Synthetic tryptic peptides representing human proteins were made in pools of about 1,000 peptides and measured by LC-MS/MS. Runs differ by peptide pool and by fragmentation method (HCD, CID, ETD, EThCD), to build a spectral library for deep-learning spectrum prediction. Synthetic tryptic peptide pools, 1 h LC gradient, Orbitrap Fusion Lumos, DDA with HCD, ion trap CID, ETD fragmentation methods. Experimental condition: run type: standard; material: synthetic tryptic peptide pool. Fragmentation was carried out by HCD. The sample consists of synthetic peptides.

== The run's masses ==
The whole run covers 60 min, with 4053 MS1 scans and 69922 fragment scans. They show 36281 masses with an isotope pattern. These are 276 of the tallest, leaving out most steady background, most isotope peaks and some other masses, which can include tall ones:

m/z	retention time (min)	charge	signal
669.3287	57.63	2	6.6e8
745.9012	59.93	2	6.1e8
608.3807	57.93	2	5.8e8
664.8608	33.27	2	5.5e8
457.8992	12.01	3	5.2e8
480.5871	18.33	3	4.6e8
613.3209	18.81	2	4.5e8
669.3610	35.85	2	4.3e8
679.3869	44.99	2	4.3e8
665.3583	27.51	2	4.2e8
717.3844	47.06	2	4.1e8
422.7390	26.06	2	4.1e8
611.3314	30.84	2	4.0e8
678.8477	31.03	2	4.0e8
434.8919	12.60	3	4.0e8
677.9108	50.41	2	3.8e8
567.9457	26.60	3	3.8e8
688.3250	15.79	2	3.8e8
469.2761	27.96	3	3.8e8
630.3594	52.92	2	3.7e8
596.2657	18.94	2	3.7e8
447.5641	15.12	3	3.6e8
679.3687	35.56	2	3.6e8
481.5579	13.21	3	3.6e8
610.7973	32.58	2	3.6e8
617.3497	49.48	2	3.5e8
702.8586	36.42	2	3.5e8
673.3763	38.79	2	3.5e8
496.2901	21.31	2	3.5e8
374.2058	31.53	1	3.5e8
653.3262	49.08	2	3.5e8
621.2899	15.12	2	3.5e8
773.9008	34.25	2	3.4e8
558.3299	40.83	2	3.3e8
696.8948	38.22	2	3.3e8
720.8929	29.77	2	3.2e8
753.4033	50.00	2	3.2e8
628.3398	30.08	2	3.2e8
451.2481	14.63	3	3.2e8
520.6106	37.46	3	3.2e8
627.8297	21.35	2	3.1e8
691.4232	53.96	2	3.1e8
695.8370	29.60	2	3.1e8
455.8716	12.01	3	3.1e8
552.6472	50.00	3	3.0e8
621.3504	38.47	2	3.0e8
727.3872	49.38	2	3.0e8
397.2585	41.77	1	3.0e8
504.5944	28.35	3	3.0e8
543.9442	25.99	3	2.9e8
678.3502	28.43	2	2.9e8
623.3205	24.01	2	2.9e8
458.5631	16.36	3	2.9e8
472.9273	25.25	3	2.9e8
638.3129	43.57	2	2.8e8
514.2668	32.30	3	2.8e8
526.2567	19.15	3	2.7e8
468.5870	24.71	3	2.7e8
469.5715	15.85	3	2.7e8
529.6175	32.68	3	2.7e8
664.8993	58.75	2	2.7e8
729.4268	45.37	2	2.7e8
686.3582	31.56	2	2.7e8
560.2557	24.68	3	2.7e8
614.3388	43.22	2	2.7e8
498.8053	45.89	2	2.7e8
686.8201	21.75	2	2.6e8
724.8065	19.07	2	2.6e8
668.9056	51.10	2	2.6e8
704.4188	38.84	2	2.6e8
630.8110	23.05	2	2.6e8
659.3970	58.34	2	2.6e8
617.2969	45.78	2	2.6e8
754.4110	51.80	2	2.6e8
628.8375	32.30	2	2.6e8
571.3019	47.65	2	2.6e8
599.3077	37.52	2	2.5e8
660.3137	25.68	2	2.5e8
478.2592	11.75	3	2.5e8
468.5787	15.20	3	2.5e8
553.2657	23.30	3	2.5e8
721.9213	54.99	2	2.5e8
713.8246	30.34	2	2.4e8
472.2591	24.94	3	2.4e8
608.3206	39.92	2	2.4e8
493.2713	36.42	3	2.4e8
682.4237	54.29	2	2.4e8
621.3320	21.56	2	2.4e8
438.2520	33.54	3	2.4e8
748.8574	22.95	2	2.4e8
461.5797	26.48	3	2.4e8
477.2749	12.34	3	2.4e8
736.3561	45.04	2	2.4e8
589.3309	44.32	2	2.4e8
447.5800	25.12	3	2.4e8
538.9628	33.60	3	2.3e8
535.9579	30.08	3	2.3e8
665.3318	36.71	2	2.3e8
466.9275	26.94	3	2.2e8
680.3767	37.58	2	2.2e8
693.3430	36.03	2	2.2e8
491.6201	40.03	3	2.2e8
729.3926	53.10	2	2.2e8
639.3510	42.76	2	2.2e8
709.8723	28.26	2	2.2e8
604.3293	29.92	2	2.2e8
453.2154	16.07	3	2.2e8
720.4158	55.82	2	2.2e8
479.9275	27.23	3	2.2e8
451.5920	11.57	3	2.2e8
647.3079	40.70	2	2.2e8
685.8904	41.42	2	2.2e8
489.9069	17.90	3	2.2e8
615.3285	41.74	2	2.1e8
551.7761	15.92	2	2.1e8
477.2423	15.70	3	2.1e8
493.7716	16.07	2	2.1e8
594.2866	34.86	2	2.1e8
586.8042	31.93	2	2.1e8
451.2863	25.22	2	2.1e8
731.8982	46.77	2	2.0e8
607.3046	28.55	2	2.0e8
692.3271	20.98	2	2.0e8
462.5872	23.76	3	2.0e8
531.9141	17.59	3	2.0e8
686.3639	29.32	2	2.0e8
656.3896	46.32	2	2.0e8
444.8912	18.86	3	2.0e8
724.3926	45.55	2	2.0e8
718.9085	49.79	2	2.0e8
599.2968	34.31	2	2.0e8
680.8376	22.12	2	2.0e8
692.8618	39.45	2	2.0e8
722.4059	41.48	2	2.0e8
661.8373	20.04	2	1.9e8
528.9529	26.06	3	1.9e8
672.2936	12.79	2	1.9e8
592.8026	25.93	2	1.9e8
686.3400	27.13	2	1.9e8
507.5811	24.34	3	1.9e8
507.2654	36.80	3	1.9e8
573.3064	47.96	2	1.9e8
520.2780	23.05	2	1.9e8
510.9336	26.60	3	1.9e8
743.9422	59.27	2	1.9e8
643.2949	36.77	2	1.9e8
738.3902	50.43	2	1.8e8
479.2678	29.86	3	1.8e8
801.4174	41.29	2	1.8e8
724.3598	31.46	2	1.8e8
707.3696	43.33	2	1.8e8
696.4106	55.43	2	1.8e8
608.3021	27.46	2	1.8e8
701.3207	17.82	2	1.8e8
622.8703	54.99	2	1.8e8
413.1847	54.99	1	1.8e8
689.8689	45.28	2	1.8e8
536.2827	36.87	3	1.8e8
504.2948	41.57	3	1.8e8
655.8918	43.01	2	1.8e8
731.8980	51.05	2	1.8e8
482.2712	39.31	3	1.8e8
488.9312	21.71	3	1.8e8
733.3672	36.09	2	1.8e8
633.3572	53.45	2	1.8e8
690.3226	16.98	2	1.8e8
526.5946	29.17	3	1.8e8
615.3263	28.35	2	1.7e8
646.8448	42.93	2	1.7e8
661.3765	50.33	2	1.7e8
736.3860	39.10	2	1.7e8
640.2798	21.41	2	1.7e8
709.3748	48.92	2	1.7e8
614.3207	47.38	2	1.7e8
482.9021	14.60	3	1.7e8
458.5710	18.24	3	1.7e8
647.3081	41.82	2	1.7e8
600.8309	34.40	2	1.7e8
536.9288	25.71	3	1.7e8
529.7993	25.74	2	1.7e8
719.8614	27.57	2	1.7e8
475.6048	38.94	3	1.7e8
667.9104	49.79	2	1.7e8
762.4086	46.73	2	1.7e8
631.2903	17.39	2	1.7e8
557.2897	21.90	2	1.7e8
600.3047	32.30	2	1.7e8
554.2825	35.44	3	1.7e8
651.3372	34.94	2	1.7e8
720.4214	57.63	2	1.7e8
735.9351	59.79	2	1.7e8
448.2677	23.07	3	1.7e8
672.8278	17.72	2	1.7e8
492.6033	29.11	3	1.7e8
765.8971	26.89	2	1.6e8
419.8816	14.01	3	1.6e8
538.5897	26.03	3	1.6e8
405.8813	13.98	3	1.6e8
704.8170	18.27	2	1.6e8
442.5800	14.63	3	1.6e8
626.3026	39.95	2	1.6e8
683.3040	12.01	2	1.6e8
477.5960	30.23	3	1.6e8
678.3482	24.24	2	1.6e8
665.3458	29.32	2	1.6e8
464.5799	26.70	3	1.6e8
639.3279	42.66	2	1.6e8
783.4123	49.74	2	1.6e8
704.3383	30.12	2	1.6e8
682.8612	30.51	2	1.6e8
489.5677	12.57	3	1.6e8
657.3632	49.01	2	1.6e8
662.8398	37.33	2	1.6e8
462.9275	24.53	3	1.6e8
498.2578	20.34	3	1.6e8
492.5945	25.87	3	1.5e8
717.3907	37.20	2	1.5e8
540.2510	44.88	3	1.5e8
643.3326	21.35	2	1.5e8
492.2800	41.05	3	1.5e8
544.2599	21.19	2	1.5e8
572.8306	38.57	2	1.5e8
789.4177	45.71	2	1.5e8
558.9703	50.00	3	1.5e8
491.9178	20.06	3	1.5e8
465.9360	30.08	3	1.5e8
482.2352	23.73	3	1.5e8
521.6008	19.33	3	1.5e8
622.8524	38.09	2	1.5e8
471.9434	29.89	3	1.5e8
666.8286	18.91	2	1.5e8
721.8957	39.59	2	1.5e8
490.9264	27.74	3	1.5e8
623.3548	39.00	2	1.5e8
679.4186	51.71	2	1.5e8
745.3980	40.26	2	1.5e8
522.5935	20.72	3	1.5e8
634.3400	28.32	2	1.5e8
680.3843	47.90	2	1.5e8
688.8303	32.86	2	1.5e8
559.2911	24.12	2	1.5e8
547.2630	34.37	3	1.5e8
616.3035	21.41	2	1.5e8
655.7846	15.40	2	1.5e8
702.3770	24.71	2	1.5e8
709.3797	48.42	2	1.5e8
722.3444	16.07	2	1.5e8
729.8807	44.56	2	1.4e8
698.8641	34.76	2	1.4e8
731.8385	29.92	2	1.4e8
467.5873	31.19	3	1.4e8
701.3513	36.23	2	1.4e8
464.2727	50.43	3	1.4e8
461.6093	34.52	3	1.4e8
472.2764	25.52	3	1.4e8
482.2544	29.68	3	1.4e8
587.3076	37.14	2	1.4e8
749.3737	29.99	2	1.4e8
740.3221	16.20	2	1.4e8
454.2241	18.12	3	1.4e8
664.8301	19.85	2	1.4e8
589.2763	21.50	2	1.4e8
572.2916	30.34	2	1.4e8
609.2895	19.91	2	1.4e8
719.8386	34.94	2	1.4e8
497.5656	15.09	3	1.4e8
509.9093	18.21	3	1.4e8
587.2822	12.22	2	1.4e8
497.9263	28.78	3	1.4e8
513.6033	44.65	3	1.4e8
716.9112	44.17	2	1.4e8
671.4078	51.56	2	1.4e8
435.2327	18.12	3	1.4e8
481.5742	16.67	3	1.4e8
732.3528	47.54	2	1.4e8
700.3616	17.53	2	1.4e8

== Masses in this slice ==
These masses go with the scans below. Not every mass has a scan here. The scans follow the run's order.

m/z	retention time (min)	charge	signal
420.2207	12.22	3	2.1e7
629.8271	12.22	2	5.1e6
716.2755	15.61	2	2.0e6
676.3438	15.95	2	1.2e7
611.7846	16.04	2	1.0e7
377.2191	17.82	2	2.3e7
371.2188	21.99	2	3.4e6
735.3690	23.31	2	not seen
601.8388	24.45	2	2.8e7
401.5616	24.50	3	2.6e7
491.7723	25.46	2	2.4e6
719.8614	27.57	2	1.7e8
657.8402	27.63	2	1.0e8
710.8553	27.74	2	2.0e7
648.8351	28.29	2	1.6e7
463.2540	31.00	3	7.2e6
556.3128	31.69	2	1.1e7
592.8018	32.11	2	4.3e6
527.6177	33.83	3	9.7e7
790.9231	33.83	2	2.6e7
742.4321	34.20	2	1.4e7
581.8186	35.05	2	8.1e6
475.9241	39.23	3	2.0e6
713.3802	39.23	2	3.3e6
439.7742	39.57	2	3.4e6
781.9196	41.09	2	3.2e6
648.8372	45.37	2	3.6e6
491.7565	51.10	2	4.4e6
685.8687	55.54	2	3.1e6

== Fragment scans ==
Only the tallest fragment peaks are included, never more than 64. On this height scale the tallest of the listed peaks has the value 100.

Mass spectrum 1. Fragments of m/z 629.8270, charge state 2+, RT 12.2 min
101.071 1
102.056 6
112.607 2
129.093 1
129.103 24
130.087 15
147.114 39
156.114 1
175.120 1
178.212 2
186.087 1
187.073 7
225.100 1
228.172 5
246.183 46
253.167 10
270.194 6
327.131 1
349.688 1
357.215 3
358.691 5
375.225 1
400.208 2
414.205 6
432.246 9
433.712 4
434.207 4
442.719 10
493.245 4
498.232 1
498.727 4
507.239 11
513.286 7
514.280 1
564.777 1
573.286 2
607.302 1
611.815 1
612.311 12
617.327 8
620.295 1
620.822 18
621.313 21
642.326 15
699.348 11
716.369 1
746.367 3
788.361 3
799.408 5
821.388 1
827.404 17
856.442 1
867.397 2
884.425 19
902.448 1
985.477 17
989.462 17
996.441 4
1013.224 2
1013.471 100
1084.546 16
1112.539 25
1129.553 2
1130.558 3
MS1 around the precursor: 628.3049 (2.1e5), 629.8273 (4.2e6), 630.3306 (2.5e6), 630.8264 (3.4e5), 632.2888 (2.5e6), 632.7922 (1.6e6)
Peptide candidates: {"LRGGEEGQGEVK": "99%"}
Assigned peaks: imm. Q (101.071), imm. E (102.056), y1-H2O (129.103), y1-NH3 (130.087), y1 (147.114), internal-GQ (186.087), internal-GE (187.073), y2-H2O (228.172), y2 (246.183), b2-NH3 (253.167), b2 (270.194), y3-H2O (357.215), y3 (375.225), b8++ (414.205), y4 (432.246), b9-H2O++ (433.712), b9-NH3++ (434.207), b9++ (442.719), b10-H2O++ (498.232), b10-NH3++ (498.727), b10++ (507.239), b5 (513.286), b5 M+1 (514.280), y11-NH3++ (564.777), y11++ (573.286), y6 (617.327), prec-H2O++ (620.822), prec-NH3++ (621.313), b6 (642.326), b7 (699.348), y7 (746.367), a8 (799.408), b8 (827.404), a9 (856.442), b9-NH3 (867.397), b9 (884.425), a10 (985.477), y10 (989.462), b10-NH3 (996.441), b10 (1013.471), a11 (1084.546), b11 (1112.539)

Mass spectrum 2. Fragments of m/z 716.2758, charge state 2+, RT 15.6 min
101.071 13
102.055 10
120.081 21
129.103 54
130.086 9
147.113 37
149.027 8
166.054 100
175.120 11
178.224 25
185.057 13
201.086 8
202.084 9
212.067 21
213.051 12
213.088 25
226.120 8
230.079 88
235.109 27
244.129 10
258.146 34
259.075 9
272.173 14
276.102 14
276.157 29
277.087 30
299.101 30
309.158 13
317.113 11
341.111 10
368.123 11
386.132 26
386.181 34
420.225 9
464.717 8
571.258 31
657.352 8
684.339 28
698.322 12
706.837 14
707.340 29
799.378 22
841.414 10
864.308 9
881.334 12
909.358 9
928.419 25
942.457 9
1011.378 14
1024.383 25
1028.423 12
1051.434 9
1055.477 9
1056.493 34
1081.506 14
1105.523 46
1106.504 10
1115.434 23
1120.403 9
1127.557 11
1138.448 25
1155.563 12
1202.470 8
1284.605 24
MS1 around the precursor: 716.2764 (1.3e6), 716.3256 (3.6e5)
Peptide candidates: {"DNSSFDKDDNQM[Oxidation]": "99%"}
Assigned peaks: imm. Q (101.071), y1-CH4SO (102.055), imm. F (120.081), y1 (166.054), a2 (202.084), b2-H2O (212.067), b2-NH3 (213.051), b2 (230.079), y2-H2O (276.102), y2-NH3 (277.087), b3-H2O (299.101), b3 (317.113), b4-H2O (386.132), y7-NH3 (864.308), y7 (881.334), b8 (909.358), y8-NH3 (1011.378), b9 (1024.383), y8 (1028.423), y9-CH4SO (1051.434), y9 (1115.434), b10-H2O (1120.403), b10 (1138.448), y10 (1202.470)

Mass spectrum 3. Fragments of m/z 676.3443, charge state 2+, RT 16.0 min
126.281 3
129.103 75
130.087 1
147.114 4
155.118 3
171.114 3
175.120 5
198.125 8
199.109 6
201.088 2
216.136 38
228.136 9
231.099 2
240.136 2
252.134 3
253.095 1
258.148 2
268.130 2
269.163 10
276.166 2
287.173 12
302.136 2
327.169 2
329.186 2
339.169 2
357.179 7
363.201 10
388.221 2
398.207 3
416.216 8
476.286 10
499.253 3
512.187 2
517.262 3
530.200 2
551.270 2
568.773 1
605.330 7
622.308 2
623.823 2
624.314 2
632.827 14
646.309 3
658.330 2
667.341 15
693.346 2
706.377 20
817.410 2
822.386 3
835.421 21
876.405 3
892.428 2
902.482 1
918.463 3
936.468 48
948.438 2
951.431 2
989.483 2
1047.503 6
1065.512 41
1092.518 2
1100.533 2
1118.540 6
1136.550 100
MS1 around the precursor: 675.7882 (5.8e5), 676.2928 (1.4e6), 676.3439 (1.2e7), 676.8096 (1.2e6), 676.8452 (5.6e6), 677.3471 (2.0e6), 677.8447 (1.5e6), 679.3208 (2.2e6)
Peptide candidates: {"SKAETETEISTR": "99%"}
Assigned peaks: y1 (175.120), b2-H2O (198.125), b2-NH3 (199.109), internal-AE (201.088), b2 (216.136), internal-ET (231.099), b3-H2O (269.163), y2 (276.166), b3 (287.173), internal-AET (302.136), internal-KAE (329.186), y3 (363.201), a4 (388.221), b4-H2O (398.207), b4 (416.216), y4 (476.286), b5-H2O (499.253), b5 (517.262), y10++ (568.773), y5 (605.330), y11-H2O++ (623.823), y11-NH3++ (624.314), y11++ (632.827), b6 (646.309), prec-H2O++ (667.341), y6 (706.377), y7-H2O (817.410), y7 (835.421), b8 (876.405), y8-H2O (918.463), y8 (936.468), b9 (989.483), y9-H2O (1047.503), y9 (1065.512), y10-H2O (1118.540), y10 (1136.550)

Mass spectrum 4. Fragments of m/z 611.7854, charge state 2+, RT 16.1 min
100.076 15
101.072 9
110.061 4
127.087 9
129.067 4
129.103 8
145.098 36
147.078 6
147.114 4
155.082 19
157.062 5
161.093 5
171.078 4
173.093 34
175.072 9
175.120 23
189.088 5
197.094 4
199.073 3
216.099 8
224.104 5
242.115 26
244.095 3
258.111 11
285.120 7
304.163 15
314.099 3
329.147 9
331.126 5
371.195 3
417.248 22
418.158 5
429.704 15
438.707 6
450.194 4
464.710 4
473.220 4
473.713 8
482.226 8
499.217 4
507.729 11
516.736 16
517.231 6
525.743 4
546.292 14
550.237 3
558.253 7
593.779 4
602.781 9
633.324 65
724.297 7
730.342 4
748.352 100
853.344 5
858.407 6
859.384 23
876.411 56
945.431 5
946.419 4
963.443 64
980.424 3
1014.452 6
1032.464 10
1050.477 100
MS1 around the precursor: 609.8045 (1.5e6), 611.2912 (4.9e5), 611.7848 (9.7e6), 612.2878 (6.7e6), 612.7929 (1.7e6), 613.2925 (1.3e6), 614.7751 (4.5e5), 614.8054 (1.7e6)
Peptide candidates: {"ATSSQDSELER": "99%"}
Assigned peaks: imm. Q (101.072), a2 (145.098), internal-SS-CO (147.078), b2-H2O (155.082), internal-SS-H2O (157.062), internal-TS-CO (161.093), internal-TS-H2O (171.078), b2 (173.093), internal-SS (175.072), y1 (175.120), internal-TS (189.088), internal-SQ (216.099), b3-H2O (242.115), internal-QD (244.095), y2 (304.163), b4-H2O (329.147), internal-SQD (331.126), y3 (417.248), internal-SSQD (418.158), y7-H2O++ (429.704), y7++ (438.707), y8-H2O++ (473.220), y8-NH3++ (473.713), y8++ (482.226), y9-H2O++ (516.736), y9-NH3++ (517.231), y9++ (525.743), y4 (546.292), prec-H2O++ (602.781), y5 (633.324), y6-H2O (730.342), y6 (748.352), y7-H2O (858.407), y7-NH3 (859.384), y7 (876.411), y8-H2O (945.431), y8-NH3 (946.419), y8 (963.443), y9-H2O (1032.464), y9 (1050.477)

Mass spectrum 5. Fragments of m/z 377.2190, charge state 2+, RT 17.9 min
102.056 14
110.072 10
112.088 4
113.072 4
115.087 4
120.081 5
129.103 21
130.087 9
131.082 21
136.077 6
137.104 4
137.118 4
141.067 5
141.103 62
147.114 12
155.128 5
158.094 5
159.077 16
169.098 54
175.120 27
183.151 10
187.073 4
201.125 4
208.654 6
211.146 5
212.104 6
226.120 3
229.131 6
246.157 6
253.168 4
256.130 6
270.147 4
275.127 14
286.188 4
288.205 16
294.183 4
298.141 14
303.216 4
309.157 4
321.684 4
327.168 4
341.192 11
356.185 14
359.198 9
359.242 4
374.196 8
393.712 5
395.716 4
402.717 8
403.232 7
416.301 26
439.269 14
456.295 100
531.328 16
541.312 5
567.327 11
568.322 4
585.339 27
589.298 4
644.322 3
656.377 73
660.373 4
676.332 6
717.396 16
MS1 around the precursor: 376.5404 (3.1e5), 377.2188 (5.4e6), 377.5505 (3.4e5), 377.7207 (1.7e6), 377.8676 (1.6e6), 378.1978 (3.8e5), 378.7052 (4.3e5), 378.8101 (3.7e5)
Peptide candidates: {"PAEPLAR": "99%"}
Assigned peaks: imm. E (102.056), imm. R-NH3 (112.088), a2 (141.103), y1-NH3 (158.094), b2 (169.098), y1 (175.120), internal-PL-CO (183.151), internal-PL (211.146), y2-NH3 (229.131), y2 (246.157), a3 (270.147), b3 (298.141), y3 (359.242), y4-NH3 (439.269), y4 (456.295), y5-H2O (567.327), y5-H2O M+1 (568.322), y5 (585.339), y6 (656.377)

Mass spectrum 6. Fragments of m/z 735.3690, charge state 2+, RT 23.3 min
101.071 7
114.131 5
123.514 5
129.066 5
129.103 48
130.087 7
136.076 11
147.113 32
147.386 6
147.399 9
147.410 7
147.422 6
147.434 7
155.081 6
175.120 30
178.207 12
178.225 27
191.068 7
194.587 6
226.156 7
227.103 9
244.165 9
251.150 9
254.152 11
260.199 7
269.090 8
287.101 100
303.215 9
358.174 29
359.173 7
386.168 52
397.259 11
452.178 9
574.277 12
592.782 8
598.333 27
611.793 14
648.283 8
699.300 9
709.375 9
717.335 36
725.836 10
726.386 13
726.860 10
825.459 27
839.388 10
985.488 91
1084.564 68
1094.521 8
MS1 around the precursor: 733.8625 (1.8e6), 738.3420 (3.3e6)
Peptide candidates: {"DGNVVC[Carbamidomethyl]VQSNHLK": "99%"}
Assigned peaks: imm. Q (101.071), y1-H2O (129.103), y1-NH3 (130.087), y1 (147.113), internal-HL (251.150), y2 (260.199), b3-H2O (269.090), b3 (287.101), a4 (358.174), internal-VVC[Carbamidomethyl] (359.173), b4 (386.168), y3 (397.259), y5 (598.333), y6-NH3 (709.375), y6 (726.386), prec-NH3++ (726.860), y7 (825.459), y8 (985.488), y9 (1084.564)

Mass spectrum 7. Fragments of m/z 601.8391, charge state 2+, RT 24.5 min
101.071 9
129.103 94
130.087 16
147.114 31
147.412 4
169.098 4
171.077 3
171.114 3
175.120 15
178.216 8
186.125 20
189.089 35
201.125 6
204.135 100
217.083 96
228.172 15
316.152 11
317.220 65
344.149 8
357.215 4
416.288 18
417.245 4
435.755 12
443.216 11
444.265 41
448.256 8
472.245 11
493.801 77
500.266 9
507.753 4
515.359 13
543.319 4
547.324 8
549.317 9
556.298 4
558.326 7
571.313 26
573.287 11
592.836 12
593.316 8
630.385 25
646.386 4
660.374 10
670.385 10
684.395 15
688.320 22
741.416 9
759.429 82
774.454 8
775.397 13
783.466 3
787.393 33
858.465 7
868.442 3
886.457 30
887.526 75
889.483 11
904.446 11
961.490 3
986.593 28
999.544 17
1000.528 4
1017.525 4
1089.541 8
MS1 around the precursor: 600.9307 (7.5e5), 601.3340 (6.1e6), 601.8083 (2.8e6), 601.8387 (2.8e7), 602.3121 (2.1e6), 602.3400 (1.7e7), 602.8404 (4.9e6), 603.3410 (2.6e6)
Peptide candidates: {"SEVKEDVVLGK": "99%"}
Assigned peaks: y1-H2O (129.103), y1-NH3 (130.087), y1 (147.114), internal-LG (171.114), y2-H2O (186.125), a2 (189.089), y2 (204.135), b2 (217.083), internal-VK (228.172), b3 (316.152), y3 (317.220), internal-EDV (344.149), internal-EVK (357.215), y4 (416.288), y8-NH3++ (435.755), internal-EDVV (443.216), y8++ (444.265), internal-VKED (472.245), y9++ (493.801), y5 (515.359), y10-H2O++ (549.317), y10++ (558.326), b5 (573.287), prec-H2O++ (592.836), y6 (630.385), b6 (688.320), y7-H2O (741.416), y7 (759.429), b7 (787.393), a8 (858.465), b8-H2O (868.442), b8 (886.457), y8 (887.526), y9 (986.593), b9 (999.544)

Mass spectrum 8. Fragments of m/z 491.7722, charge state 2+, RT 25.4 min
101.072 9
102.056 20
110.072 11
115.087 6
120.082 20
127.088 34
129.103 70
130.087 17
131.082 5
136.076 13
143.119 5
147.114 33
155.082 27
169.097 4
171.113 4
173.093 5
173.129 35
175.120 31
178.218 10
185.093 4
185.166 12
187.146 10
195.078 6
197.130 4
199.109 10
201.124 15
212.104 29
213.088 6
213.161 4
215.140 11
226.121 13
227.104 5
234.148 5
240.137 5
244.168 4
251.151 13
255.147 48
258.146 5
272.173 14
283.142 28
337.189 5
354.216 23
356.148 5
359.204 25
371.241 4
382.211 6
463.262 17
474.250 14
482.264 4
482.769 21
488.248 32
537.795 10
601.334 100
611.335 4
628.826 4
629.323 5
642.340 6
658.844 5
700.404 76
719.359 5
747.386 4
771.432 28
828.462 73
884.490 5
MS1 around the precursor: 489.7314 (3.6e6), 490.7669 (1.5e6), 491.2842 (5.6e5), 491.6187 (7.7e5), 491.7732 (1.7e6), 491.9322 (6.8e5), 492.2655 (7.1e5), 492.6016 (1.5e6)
Peptide candidates: {"GPGAVLESPR": "99%"}
Assigned peaks: imm. E (102.056), a2 (127.088), internal-AV-CO (143.119), b2 (155.082), internal-AV (171.113), y1 (175.120), internal-SP (185.093), internal-VL-CO (185.166), b3 (212.104), internal-VL (213.161), internal-PGA (226.121), y2-NH3 (255.147), y2 (272.173), b4 (283.142), a5 (354.216), y3 (359.204), b5 (382.211), y9++ (463.262), prec-H2O++ (482.769), y4 (488.248), y5 (601.334), y6 (700.404), y8 (828.462)

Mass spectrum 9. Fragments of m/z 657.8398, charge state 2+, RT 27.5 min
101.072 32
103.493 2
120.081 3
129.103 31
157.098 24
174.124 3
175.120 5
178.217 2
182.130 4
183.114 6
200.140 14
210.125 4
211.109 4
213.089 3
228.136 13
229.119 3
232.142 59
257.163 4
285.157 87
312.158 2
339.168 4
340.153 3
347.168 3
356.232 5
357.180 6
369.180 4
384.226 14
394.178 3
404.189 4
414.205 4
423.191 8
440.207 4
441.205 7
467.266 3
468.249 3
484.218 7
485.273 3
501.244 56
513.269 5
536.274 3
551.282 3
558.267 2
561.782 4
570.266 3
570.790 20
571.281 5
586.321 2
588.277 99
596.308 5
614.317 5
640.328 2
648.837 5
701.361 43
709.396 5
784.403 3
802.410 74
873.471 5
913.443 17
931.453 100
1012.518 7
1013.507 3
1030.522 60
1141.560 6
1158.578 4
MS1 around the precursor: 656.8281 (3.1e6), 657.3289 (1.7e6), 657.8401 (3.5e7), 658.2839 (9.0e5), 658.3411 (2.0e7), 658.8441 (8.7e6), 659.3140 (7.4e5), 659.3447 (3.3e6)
Peptide candidates: {"GVQVETISPGDGR": "99%"}
Assigned peaks: imm. Q (101.072), a2 (129.103), b2 (157.098), y1 (175.120), internal-VQ-CO (200.140), internal-VE-H2O (211.109), internal-VQ (228.136), internal-VE (229.119), y2 (232.142), a3 (257.163), b3 (285.157), internal-QVE-H2O (339.168), y3 (347.168), a4 (356.232), internal-QVE (357.180), b4 (384.226), y4 (404.189), y5-NH3 (484.218), a5 (485.273), y5 (501.244), b5 (513.269), y6-H2O (570.266), y11-H2O++ (570.790), y11-NH3++ (571.281), a6 (586.321), y6 (588.277), b6-H2O (596.308), b6 (614.317), prec-H2O++ (648.837), y7 (701.361), b7-H2O (709.396), y8-H2O (784.403), y8 (802.410), y9-H2O (913.443), y9 (931.453), y10-H2O (1012.518), y10-H2O M+1 (1013.507), y10 (1030.522), y11-NH3 (1141.560), y11 (1158.578)

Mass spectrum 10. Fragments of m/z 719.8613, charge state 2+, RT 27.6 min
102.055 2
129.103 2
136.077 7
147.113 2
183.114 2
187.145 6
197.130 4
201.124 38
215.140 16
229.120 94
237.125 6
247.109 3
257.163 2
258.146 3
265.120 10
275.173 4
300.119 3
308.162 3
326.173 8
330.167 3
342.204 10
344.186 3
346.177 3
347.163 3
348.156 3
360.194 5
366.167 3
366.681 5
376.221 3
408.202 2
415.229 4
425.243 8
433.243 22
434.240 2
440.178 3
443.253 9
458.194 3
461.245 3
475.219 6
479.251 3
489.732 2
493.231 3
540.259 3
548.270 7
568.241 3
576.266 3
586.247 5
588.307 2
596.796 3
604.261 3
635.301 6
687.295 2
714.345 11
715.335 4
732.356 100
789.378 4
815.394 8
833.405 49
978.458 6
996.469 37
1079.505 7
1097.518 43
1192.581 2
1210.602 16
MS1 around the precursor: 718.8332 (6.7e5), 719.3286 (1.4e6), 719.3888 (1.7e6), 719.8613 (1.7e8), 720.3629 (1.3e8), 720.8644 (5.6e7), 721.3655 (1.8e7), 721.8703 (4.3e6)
Peptide candidates: {"VEITYTPSDGTQK": "99%"}
Assigned peaks: imm. E (102.055), y1-H2O (129.103), imm. Y (136.077), y1 (147.113), internal-IT-CO (187.145), internal-IT-H2O (197.130), a2 (201.124), internal-IT (215.140), b2 (229.120), internal-TY-CO (237.125), internal-TY-H2O (247.109), y2-H2O (257.163), y2-NH3 (258.146), internal-TY (265.120), y2 (275.173), internal-PSD (300.119), internal-EIT-H2O (326.173), b3 (342.204), internal-EIT (344.186), internal-TYT-H2O (348.156), internal-TYT (366.167), y7++ (366.681), y3 (376.221), y8-H2O++ (408.202), y4-H2O (415.229), b4-H2O (425.243), y4 (433.243), y4 M+1 (434.240), b4 (443.253), internal-PSDGT (458.194), internal-ITYT (479.251), y9-H2O++ (489.732), y10-H2O++ (540.259), y5 (548.270), internal-PSDGTQ (586.247), b5-H2O (588.307), y11-H2O++ (596.796), y6 (635.301), y7-H2O (714.345), y7-NH3 (715.335), y7 (732.356), y8-H2O (815.394), y8 (833.405), y9-H2O (978.458), y9 (996.469), y10-H2O (1079.505), y10 (1097.518), y11-H2O (1192.581), y11 (1210.602)

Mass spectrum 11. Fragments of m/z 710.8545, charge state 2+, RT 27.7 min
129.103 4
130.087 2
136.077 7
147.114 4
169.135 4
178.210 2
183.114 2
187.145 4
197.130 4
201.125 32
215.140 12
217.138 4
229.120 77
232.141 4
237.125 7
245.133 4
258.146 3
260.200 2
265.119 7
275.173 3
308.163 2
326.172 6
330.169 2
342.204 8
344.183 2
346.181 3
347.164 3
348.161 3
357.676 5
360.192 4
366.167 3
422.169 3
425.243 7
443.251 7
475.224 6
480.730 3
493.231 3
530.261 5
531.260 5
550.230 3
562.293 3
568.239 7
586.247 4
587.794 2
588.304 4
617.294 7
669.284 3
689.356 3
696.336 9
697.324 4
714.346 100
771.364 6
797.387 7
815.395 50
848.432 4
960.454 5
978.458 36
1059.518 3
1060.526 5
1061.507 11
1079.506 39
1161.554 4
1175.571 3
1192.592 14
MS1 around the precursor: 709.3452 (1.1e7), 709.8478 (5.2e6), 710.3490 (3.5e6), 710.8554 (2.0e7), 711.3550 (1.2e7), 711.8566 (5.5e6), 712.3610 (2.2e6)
Relative to scan 10, the neutral mass is about 18.01 Da lighter. Recurring here: scan 10's b2, b3, b4, y1 and y2. Moved by the same mass, divided by the ion's charge: that scan's y5 to 530.261, y6 to 617.294, y7 to 714.346, y7++ to 357.676, y8 to 815.395.
Peptide candidates: {"VEITYTPSD[Dehydrated]GTQK": "55%", "VEITYTPSDGT[Dehydrated]QK": "30%"}
The fragments leave the site open.
Assigned peaks under the best match: y1-H2O (129.103), y1-NH3 (130.087), imm. Y (136.077), y1 (147.114), internal-IT-CO (187.145), internal-IT-H2O (197.130), a2 (201.125), internal-IT (215.140), b2 (229.120), internal-TY-CO (237.125), y2-NH3 (258.146), internal-TY (265.119), y2 (275.173), internal-EIT-H2O (326.172), b3 (342.204), internal-EIT (344.183), internal-TYT-H2O (348.161), y7++ (357.676), internal-TYT (366.167), b4-H2O (425.243), b4 (443.251), y9-H2O++ (480.730), y5 (530.261), internal-PSD[Dehydrated]GTQ (568.239), y11-H2O++ (587.794), b5-H2O (588.304), y6 (617.294), b6-H2O (689.356), y7-H2O (696.336), y7-NH3 (697.324), y7 (714.346), y8-H2O (797.387), y8 (815.395), y9-H2O (960.454), y9 (978.458), y10 (1079.506), y11-NH3 (1175.571), y11 (1192.592)

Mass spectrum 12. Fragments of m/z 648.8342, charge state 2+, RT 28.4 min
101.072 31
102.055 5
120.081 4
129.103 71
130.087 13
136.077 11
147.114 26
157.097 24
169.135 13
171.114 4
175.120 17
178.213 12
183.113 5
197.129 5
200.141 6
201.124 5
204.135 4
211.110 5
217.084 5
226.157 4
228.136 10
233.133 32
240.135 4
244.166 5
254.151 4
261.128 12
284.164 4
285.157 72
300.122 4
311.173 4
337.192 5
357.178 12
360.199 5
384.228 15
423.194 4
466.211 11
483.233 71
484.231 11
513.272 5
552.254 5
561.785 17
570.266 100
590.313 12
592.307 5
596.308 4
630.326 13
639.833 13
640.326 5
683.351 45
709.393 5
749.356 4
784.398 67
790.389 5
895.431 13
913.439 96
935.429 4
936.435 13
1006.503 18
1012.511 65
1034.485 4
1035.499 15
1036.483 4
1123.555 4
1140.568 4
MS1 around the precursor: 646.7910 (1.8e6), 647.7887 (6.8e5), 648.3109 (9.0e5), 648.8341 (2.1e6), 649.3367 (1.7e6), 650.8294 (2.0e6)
Compared with scan 9, the neutral mass is about 18.01 Da lighter. Recurring here: that scan's b2, b3, b4, b5 and y1. Shifted by that mass: that scan's y5 to 483.233, y6 to 570.266, y7 to 683.351, y8 to 784.398, y9 to 913.439.
Peptide candidates: {"GVQVETISPGD[Dehydrated]GR": "85%"}
Assigned peaks: imm. Q (101.072), imm. E (102.055), a2 (129.103), b2 (157.097), y1 (175.120), internal-IS-H2O (183.113), internal-VQ-CO (200.141), internal-IS (201.124), internal-VQ (228.136), b3 (285.157), internal-QVE (357.178), b4 (384.228), y5-NH3 (466.211), y5 (483.233), y5 M+1 (484.231), b5 (513.272), y6-H2O (552.254), y11-H2O++ (561.785), y6 (570.266), b6-H2O (596.308), prec-H2O++ (639.833), prec-NH3++ (640.326), y7 (683.351), b7-H2O (709.393), y8 (784.398), y9-H2O (895.431), y9 (913.439), y10 (1012.511), y11 (1140.568)

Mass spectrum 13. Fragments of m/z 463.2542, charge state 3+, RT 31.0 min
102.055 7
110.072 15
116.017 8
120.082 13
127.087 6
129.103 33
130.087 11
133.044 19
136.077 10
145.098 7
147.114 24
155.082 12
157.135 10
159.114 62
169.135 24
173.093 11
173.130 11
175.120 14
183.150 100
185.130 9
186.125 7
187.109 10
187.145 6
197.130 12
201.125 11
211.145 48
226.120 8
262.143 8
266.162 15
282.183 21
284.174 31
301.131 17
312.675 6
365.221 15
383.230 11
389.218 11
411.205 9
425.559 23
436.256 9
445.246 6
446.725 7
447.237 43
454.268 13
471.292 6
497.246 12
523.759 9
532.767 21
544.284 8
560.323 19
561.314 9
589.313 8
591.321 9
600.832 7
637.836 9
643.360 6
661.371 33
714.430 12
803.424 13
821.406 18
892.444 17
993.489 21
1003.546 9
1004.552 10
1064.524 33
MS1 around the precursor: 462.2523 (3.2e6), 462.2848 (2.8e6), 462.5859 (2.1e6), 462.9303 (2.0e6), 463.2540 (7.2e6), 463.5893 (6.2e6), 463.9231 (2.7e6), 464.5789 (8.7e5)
Peptide candidates: {"IPIATAC[Carbamidomethyl]TIYHK": "99%"}
Assigned peaks: imm. H (110.072), y1-H2O (129.103), y1-NH3 (130.087), imm. C(cam) (133.044), imm. Y (136.077), internal-AT-CO (145.098), y1 (147.114), internal-AT-H2O (155.082), internal-IA-CO (157.135), internal-AT (173.093), a2 (183.150), internal-IA (185.130), b2 (211.145), y2-H2O (266.162), internal-PIA (282.183), y2 (284.174), internal-YH (301.131), internal-PIAT (383.230), y6++ (411.205), y11+++ (425.559), y7++ (446.725), y3 (447.237), internal-PIATA (454.268), y8++ (497.246), y9-H2O++ (523.759), y9++ (532.767), y4 (560.323), y10++ (589.313), y11++ (637.836), y5-H2O (643.360), y5 (661.371), y6 (821.406), y7 (892.444), y8 (993.489), y9 (1064.524)

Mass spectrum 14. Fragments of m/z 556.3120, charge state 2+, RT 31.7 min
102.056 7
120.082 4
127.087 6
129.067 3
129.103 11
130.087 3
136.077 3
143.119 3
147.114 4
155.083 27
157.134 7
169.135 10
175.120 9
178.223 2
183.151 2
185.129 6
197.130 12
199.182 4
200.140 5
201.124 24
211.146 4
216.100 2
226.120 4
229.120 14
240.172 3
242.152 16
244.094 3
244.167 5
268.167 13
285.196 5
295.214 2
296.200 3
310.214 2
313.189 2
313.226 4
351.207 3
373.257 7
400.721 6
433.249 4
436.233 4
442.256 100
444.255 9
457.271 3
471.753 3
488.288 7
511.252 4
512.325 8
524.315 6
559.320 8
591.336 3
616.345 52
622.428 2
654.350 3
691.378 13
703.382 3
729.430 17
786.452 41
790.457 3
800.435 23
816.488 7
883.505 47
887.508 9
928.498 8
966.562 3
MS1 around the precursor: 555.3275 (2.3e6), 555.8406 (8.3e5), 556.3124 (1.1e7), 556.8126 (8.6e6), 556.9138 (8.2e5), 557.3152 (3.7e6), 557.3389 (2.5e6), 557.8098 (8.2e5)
Peptide candidates: no reliable match

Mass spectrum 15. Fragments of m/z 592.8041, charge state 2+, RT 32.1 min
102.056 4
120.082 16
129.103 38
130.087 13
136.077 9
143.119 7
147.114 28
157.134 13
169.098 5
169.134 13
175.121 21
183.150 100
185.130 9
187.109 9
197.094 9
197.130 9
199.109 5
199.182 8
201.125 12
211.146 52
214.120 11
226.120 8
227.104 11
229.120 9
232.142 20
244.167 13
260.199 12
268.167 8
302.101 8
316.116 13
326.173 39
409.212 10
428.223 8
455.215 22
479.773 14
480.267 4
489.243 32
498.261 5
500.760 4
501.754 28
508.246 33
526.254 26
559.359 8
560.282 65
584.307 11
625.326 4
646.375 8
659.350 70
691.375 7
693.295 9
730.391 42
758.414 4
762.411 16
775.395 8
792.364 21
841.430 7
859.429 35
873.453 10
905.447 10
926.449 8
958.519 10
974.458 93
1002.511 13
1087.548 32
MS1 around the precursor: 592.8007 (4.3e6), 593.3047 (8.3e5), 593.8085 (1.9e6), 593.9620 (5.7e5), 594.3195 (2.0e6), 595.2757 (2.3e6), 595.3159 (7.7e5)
Peptide candidates: {"PLDEAVAGAEGR": "99%"}
Assigned peaks: imm. E (102.056), y1 (175.121), a2 (183.150), internal-LD-CO (201.125), b2 (211.146), internal-LD (229.120), y2 (232.142), internal-DEA (316.116), b3 (326.173), b4 (455.215), y5 (489.243), a5 (498.261), b5-H2O (508.246), b5 (526.254), y6 (560.282), b6 (625.326), y7 (659.350), y8 (730.391), y9-H2O (841.430), y9 (859.429), y10 (974.458), y11 (1087.548)

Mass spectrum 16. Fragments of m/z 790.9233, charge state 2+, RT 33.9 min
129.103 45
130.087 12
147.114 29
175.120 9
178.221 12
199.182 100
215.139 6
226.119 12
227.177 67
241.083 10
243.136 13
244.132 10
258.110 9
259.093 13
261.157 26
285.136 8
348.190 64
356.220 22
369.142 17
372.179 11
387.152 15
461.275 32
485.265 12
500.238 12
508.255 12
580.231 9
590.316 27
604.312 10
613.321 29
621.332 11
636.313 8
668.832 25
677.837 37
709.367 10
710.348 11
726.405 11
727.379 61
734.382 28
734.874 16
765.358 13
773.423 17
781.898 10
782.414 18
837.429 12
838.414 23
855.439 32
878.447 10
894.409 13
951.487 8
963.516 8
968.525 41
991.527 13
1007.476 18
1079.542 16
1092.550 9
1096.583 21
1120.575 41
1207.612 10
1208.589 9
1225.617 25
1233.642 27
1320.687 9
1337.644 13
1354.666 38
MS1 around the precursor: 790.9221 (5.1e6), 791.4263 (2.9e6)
Peptide candidates: {"LLEEQLQHEISNK": "99%"}
Assigned peaks: y1-H2O (129.103), y1-NH3 (130.087), y1 (147.114), a2 (199.182), internal-LE-CO (215.139), b2 (227.177), internal-EE-H2O (241.083), internal-LE (243.136), y2-NH3 (244.132), internal-EQ (258.110), internal-EE (259.093), y2 (261.157), y3 (348.190), b3 (356.220), internal-EEQ-H2O (369.142), internal-LEE (372.179), internal-EEQ (387.152), y4 (461.275), b4 (485.265), internal-LEEQ (500.238), internal-LQHE (508.255), y5 (590.316), y10-H2O++ (604.312), b5 (613.321), y11-H2O++ (668.832), y11++ (677.837), y6-NH3 (710.348), b6 (726.405), y6 (727.379), y12++ (734.382), y12++ M+1 (734.874), prec-NH3++ (782.414), b7-NH3 (837.429), y7-NH3 (838.414), y7 (855.439), y8-NH3 (951.487), y8 (968.525), b8 (991.527), y9-NH3 (1079.542), y9 (1096.583), b9 (1120.575), y10-H2O (1207.612), y10-NH3 (1208.589), y10 (1225.617), b10 (1233.642), b11 (1320.687), y11-NH3 (1337.644), y11 (1354.666)

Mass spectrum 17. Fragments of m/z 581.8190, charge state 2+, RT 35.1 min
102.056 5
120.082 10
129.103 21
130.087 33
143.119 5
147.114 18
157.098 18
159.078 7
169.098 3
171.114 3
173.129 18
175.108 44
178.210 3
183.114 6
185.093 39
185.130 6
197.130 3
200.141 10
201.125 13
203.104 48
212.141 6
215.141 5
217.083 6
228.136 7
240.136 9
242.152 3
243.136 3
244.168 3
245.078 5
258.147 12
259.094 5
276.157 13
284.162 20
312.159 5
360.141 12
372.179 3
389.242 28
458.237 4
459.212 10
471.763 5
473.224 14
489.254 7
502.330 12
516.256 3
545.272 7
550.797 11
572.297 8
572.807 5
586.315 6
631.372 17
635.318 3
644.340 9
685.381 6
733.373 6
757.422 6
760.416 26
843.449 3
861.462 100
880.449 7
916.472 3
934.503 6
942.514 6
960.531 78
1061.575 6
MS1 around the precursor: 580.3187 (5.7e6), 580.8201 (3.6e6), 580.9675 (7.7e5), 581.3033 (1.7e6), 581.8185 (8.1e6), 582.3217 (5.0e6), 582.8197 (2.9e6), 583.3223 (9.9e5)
Peptide candidates: {"TTVTEEILEK": "99%"}
Assigned peaks: imm. E (102.056), y1-H2O (129.103), y1-NH3 (130.087), y1 (147.114), internal-TV-CO (173.129), a2 (175.108), internal-TV-H2O (183.114), b2-H2O (185.093), internal-TV (201.125), b2 (203.104), internal-EI-CO (215.141), internal-EI (243.136), y2-H2O (258.147), internal-EE (259.094), y2 (276.157), b3-H2O (284.162), internal-TEE (360.141), internal-EEI (372.179), y3 (389.242), internal-VTEE (459.212), y8-H2O++ (471.763), internal-TEEI (473.224), y4 (502.330), prec-H2O++ (572.807), y5 (631.372), y6 (760.416), y7-H2O (843.449), y7 (861.462), y8-H2O (942.514), y8 (960.531), y9 (1061.575)

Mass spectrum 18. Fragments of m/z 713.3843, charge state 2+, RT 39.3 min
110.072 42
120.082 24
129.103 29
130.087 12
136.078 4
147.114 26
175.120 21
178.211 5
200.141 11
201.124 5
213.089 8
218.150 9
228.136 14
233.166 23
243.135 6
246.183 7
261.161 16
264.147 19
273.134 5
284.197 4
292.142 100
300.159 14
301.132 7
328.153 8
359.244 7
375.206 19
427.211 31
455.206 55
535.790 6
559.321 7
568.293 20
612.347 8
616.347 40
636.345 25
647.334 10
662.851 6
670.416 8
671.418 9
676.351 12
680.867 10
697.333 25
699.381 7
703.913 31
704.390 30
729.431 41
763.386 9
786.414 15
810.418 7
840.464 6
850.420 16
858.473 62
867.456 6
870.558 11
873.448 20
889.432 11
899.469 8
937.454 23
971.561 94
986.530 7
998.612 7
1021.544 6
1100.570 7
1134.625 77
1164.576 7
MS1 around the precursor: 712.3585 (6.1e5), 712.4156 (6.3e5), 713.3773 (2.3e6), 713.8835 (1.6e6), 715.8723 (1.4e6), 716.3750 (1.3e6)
Peptide candidates: {"[Delta:H(2)C(2)]-AGHYLELGAEIAR": "85%"}
Assigned peaks: imm. H (110.072), imm. Y (136.078), y1 (175.120), internal-LE (243.135), a3 (264.147), internal-HY-CO (273.134), b3 (292.142), internal-ELG (300.159), internal-HY (301.132), y3 (359.244), a4 (427.211), b4 (455.206), y5 (559.321), b5 (568.293), y6 (616.347), y11++ (636.345), b6 (697.333), y7 (729.431), b7 (810.418), y8-H2O (840.464), y8 (858.473), y9 (971.561), y10 (1134.625)

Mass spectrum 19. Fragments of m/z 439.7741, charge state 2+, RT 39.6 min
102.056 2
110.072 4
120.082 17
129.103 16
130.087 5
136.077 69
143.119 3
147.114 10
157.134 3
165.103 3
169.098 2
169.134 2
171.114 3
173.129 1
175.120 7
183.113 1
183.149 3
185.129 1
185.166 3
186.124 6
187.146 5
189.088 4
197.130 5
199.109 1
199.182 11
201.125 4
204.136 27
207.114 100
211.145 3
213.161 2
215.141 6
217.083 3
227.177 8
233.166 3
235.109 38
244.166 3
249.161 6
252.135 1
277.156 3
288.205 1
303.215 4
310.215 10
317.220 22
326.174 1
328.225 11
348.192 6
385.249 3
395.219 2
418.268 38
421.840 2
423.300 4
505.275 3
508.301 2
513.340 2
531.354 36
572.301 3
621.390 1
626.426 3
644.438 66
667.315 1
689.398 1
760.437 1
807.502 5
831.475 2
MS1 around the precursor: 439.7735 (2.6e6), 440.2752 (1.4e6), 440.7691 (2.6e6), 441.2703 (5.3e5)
Peptide candidates: {"AYLITLGK": "50%", "AYLLTLGK": "50%"}
The sequence fits with Ile and with Leu.
Assigned peaks under the best match: y1-H2O (129.103), y1-NH3 (130.087), imm. Y (136.077), internal-LG-CO (143.119), y1 (147.114), internal-LG (171.114), y2-H2O (186.124), internal-IT-CO (187.146), internal-IT-H2O (197.130), internal-LI-CO (199.182), y4-NH3++ (201.125), y2 (204.136), a2 (207.114), internal-IT (215.141), internal-LI (227.177), b2 (235.109), internal-YL-CO (249.161), internal-YL (277.156), internal-LIT-H2O (310.215), y3 (317.220), internal-LIT (328.225), b3 (348.192), internal-ITLG (385.249), y4 (418.268), y5-H2O (513.340), y5 (531.354), y6-H2O (626.426), y6 (644.438), y7 (807.502)

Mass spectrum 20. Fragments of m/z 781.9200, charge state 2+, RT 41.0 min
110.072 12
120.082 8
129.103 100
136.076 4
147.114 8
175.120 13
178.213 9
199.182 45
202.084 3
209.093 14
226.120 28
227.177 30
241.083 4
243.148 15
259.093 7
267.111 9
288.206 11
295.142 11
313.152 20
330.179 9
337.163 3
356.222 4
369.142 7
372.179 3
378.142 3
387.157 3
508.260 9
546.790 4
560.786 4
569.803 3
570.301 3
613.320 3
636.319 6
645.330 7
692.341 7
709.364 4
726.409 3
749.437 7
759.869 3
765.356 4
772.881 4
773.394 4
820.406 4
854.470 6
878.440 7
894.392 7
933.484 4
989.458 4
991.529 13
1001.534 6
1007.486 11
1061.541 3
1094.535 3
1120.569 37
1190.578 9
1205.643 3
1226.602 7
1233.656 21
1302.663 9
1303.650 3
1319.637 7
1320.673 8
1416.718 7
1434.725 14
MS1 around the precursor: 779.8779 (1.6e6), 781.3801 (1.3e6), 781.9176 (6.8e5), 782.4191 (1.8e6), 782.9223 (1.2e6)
Peptide candidates: unassigned

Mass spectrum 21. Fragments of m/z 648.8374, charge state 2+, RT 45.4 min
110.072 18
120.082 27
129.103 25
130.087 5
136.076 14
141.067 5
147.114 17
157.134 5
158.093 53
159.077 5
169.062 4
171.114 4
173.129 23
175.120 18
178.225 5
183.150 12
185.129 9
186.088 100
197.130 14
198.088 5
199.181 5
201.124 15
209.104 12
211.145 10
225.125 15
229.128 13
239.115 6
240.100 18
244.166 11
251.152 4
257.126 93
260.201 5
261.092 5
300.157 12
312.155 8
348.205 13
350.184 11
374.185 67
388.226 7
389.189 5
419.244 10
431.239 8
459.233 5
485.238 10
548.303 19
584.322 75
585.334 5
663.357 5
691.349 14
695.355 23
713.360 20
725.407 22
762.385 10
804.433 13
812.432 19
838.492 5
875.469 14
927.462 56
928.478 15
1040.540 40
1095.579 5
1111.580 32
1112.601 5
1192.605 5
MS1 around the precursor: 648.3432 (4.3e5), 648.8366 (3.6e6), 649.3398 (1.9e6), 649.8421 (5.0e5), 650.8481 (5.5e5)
Peptide candidates: {"NAALDVEPIHAF": "99%"}
Assigned peaks: imm. H (110.072), imm. F (120.082), internal-AL-CO (157.134), a2 (158.093), b2-NH3 (169.062), internal-PI-CO (183.150), internal-AL (185.129), b2 (186.088), internal-HA (209.104), internal-PI (211.145), a3 (229.128), b3-H2O (239.115), b3-NH3 (240.100), internal-IH (251.152), b3 (257.126), internal-ALD (300.157), internal-PIH (348.205), y3 (374.185), internal-PIHA (419.244), b5 (485.238), b7 (713.360), y7 (812.432), y8 (927.462), y8 M+1 (928.478), y9 (1040.540), y10 (1111.580), y10 M+1 (1112.601)

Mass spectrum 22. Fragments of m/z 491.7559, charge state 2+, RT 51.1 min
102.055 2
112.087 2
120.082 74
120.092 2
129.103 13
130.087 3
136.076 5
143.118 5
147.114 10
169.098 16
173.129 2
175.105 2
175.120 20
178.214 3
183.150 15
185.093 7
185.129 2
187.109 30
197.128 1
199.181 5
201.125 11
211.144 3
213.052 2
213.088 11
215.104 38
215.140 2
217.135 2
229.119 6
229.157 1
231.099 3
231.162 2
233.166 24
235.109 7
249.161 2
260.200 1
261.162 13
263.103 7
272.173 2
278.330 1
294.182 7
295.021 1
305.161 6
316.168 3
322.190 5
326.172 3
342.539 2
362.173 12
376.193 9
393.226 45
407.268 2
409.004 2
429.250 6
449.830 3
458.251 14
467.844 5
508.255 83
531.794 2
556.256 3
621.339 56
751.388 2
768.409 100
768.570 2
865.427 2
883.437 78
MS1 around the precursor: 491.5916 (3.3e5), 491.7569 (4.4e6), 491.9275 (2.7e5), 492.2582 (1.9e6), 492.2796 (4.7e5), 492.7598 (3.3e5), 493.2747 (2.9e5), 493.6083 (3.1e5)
Peptide candidates: {"VDFLDAFR": "99%"}
Assigned peaks: imm. R-NH3 (112.087), imm. F (120.082), y1 (175.120), a2 (187.109), internal-LD-CO (201.125), b2 (215.104), internal-LD (229.119), internal-FL-CO (233.166), internal-DF-CO (235.109), internal-FL (261.162), internal-DF (263.103), y2-NH3 (305.161), y2 (322.190), b3 (362.173), internal-DFL (376.193), y3 (393.226), y4 (508.255), y5 (621.339), y6-NH3 (751.388), y6 (768.409), y7-H2O (865.427), y7 (883.437)

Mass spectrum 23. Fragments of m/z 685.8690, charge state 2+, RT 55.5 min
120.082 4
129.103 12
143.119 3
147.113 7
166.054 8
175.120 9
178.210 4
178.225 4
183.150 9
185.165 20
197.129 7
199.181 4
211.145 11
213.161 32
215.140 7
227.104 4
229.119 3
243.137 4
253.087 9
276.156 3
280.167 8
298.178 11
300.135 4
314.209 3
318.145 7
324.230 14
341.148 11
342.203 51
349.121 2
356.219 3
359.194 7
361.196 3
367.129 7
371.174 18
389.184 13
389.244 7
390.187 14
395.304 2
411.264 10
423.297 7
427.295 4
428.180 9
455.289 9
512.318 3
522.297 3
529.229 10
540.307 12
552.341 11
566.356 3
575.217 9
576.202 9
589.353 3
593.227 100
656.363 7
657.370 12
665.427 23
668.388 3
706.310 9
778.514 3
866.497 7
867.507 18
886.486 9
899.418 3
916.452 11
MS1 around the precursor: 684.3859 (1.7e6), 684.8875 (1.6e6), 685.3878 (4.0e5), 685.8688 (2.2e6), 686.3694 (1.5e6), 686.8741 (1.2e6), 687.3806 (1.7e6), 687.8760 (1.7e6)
Peptide candidates: {"VLEIPLLPENSM[Oxidation]": "99%"}
Assigned peaks: y1 (166.054), internal-IP-CO (183.150), a2 (185.165), internal-IP (211.145), b2 (213.161), internal-LE-CO (215.140), internal-PE (227.104), internal-LE (243.137), y2 (253.087), a3 (314.209), internal-IPL (324.230), internal-PEN (341.148), b3 (342.203), y3-H2O (349.121), internal-LEI (356.219), y3 (367.129), a4 (427.295), internal-PENS (428.180), b4 (455.289), y5-CH4SO (529.229), b5 (552.341), y5-H2O (575.217), y5-NH3 (576.202), y5 (593.227), b6 (665.427), y6 (706.310), b7 (778.514), y8-NH3 (899.418), y8 (916.452)

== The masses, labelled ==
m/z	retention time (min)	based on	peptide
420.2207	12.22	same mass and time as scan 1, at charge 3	LRGGEEGQGEVK
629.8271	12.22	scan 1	LRGGEEGQGEVK
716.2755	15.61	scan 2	DNSSFDKDDNQM[Oxidation]
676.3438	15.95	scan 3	SKAETETEISTR
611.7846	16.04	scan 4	ATSSQDSELER
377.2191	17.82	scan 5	PAEPLAR
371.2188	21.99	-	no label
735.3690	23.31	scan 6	DGNVVC[Carbamidomethyl]VQSNHLK
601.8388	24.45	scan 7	SEVKEDVVLGK
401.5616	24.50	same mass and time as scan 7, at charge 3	SEVKEDVVLGK
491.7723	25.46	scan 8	GPGAVLESPR
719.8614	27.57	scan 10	VEITYTPSDGTQK
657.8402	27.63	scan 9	GVQVETISPGDGR
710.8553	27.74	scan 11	VEITYTPSD[Dehydrated]GTQK (site uncertain)
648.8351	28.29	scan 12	GVQVETISPGD[Dehydrated]GR
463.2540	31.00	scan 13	IPIATAC[Carbamidomethyl]TIYHK
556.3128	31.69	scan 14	no label
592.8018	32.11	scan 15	PLDEAVAGAEGR
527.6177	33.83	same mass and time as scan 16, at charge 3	LLEEQLQHEISNK
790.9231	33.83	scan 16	LLEEQLQHEISNK
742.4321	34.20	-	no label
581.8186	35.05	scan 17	TTVTEEILEK
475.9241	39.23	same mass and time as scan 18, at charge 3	[Delta:H(2)C(2)]-AGHYLELGAEIAR
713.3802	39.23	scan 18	[Delta:H(2)C(2)]-AGHYLELGAEIAR
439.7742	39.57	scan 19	AYLITLGK (I or L uncertain)
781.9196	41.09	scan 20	no label
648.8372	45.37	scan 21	NAALDVEPIHAF
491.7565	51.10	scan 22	VDFLDAFR
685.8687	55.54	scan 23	VLEIPLLPENSM[Oxidation]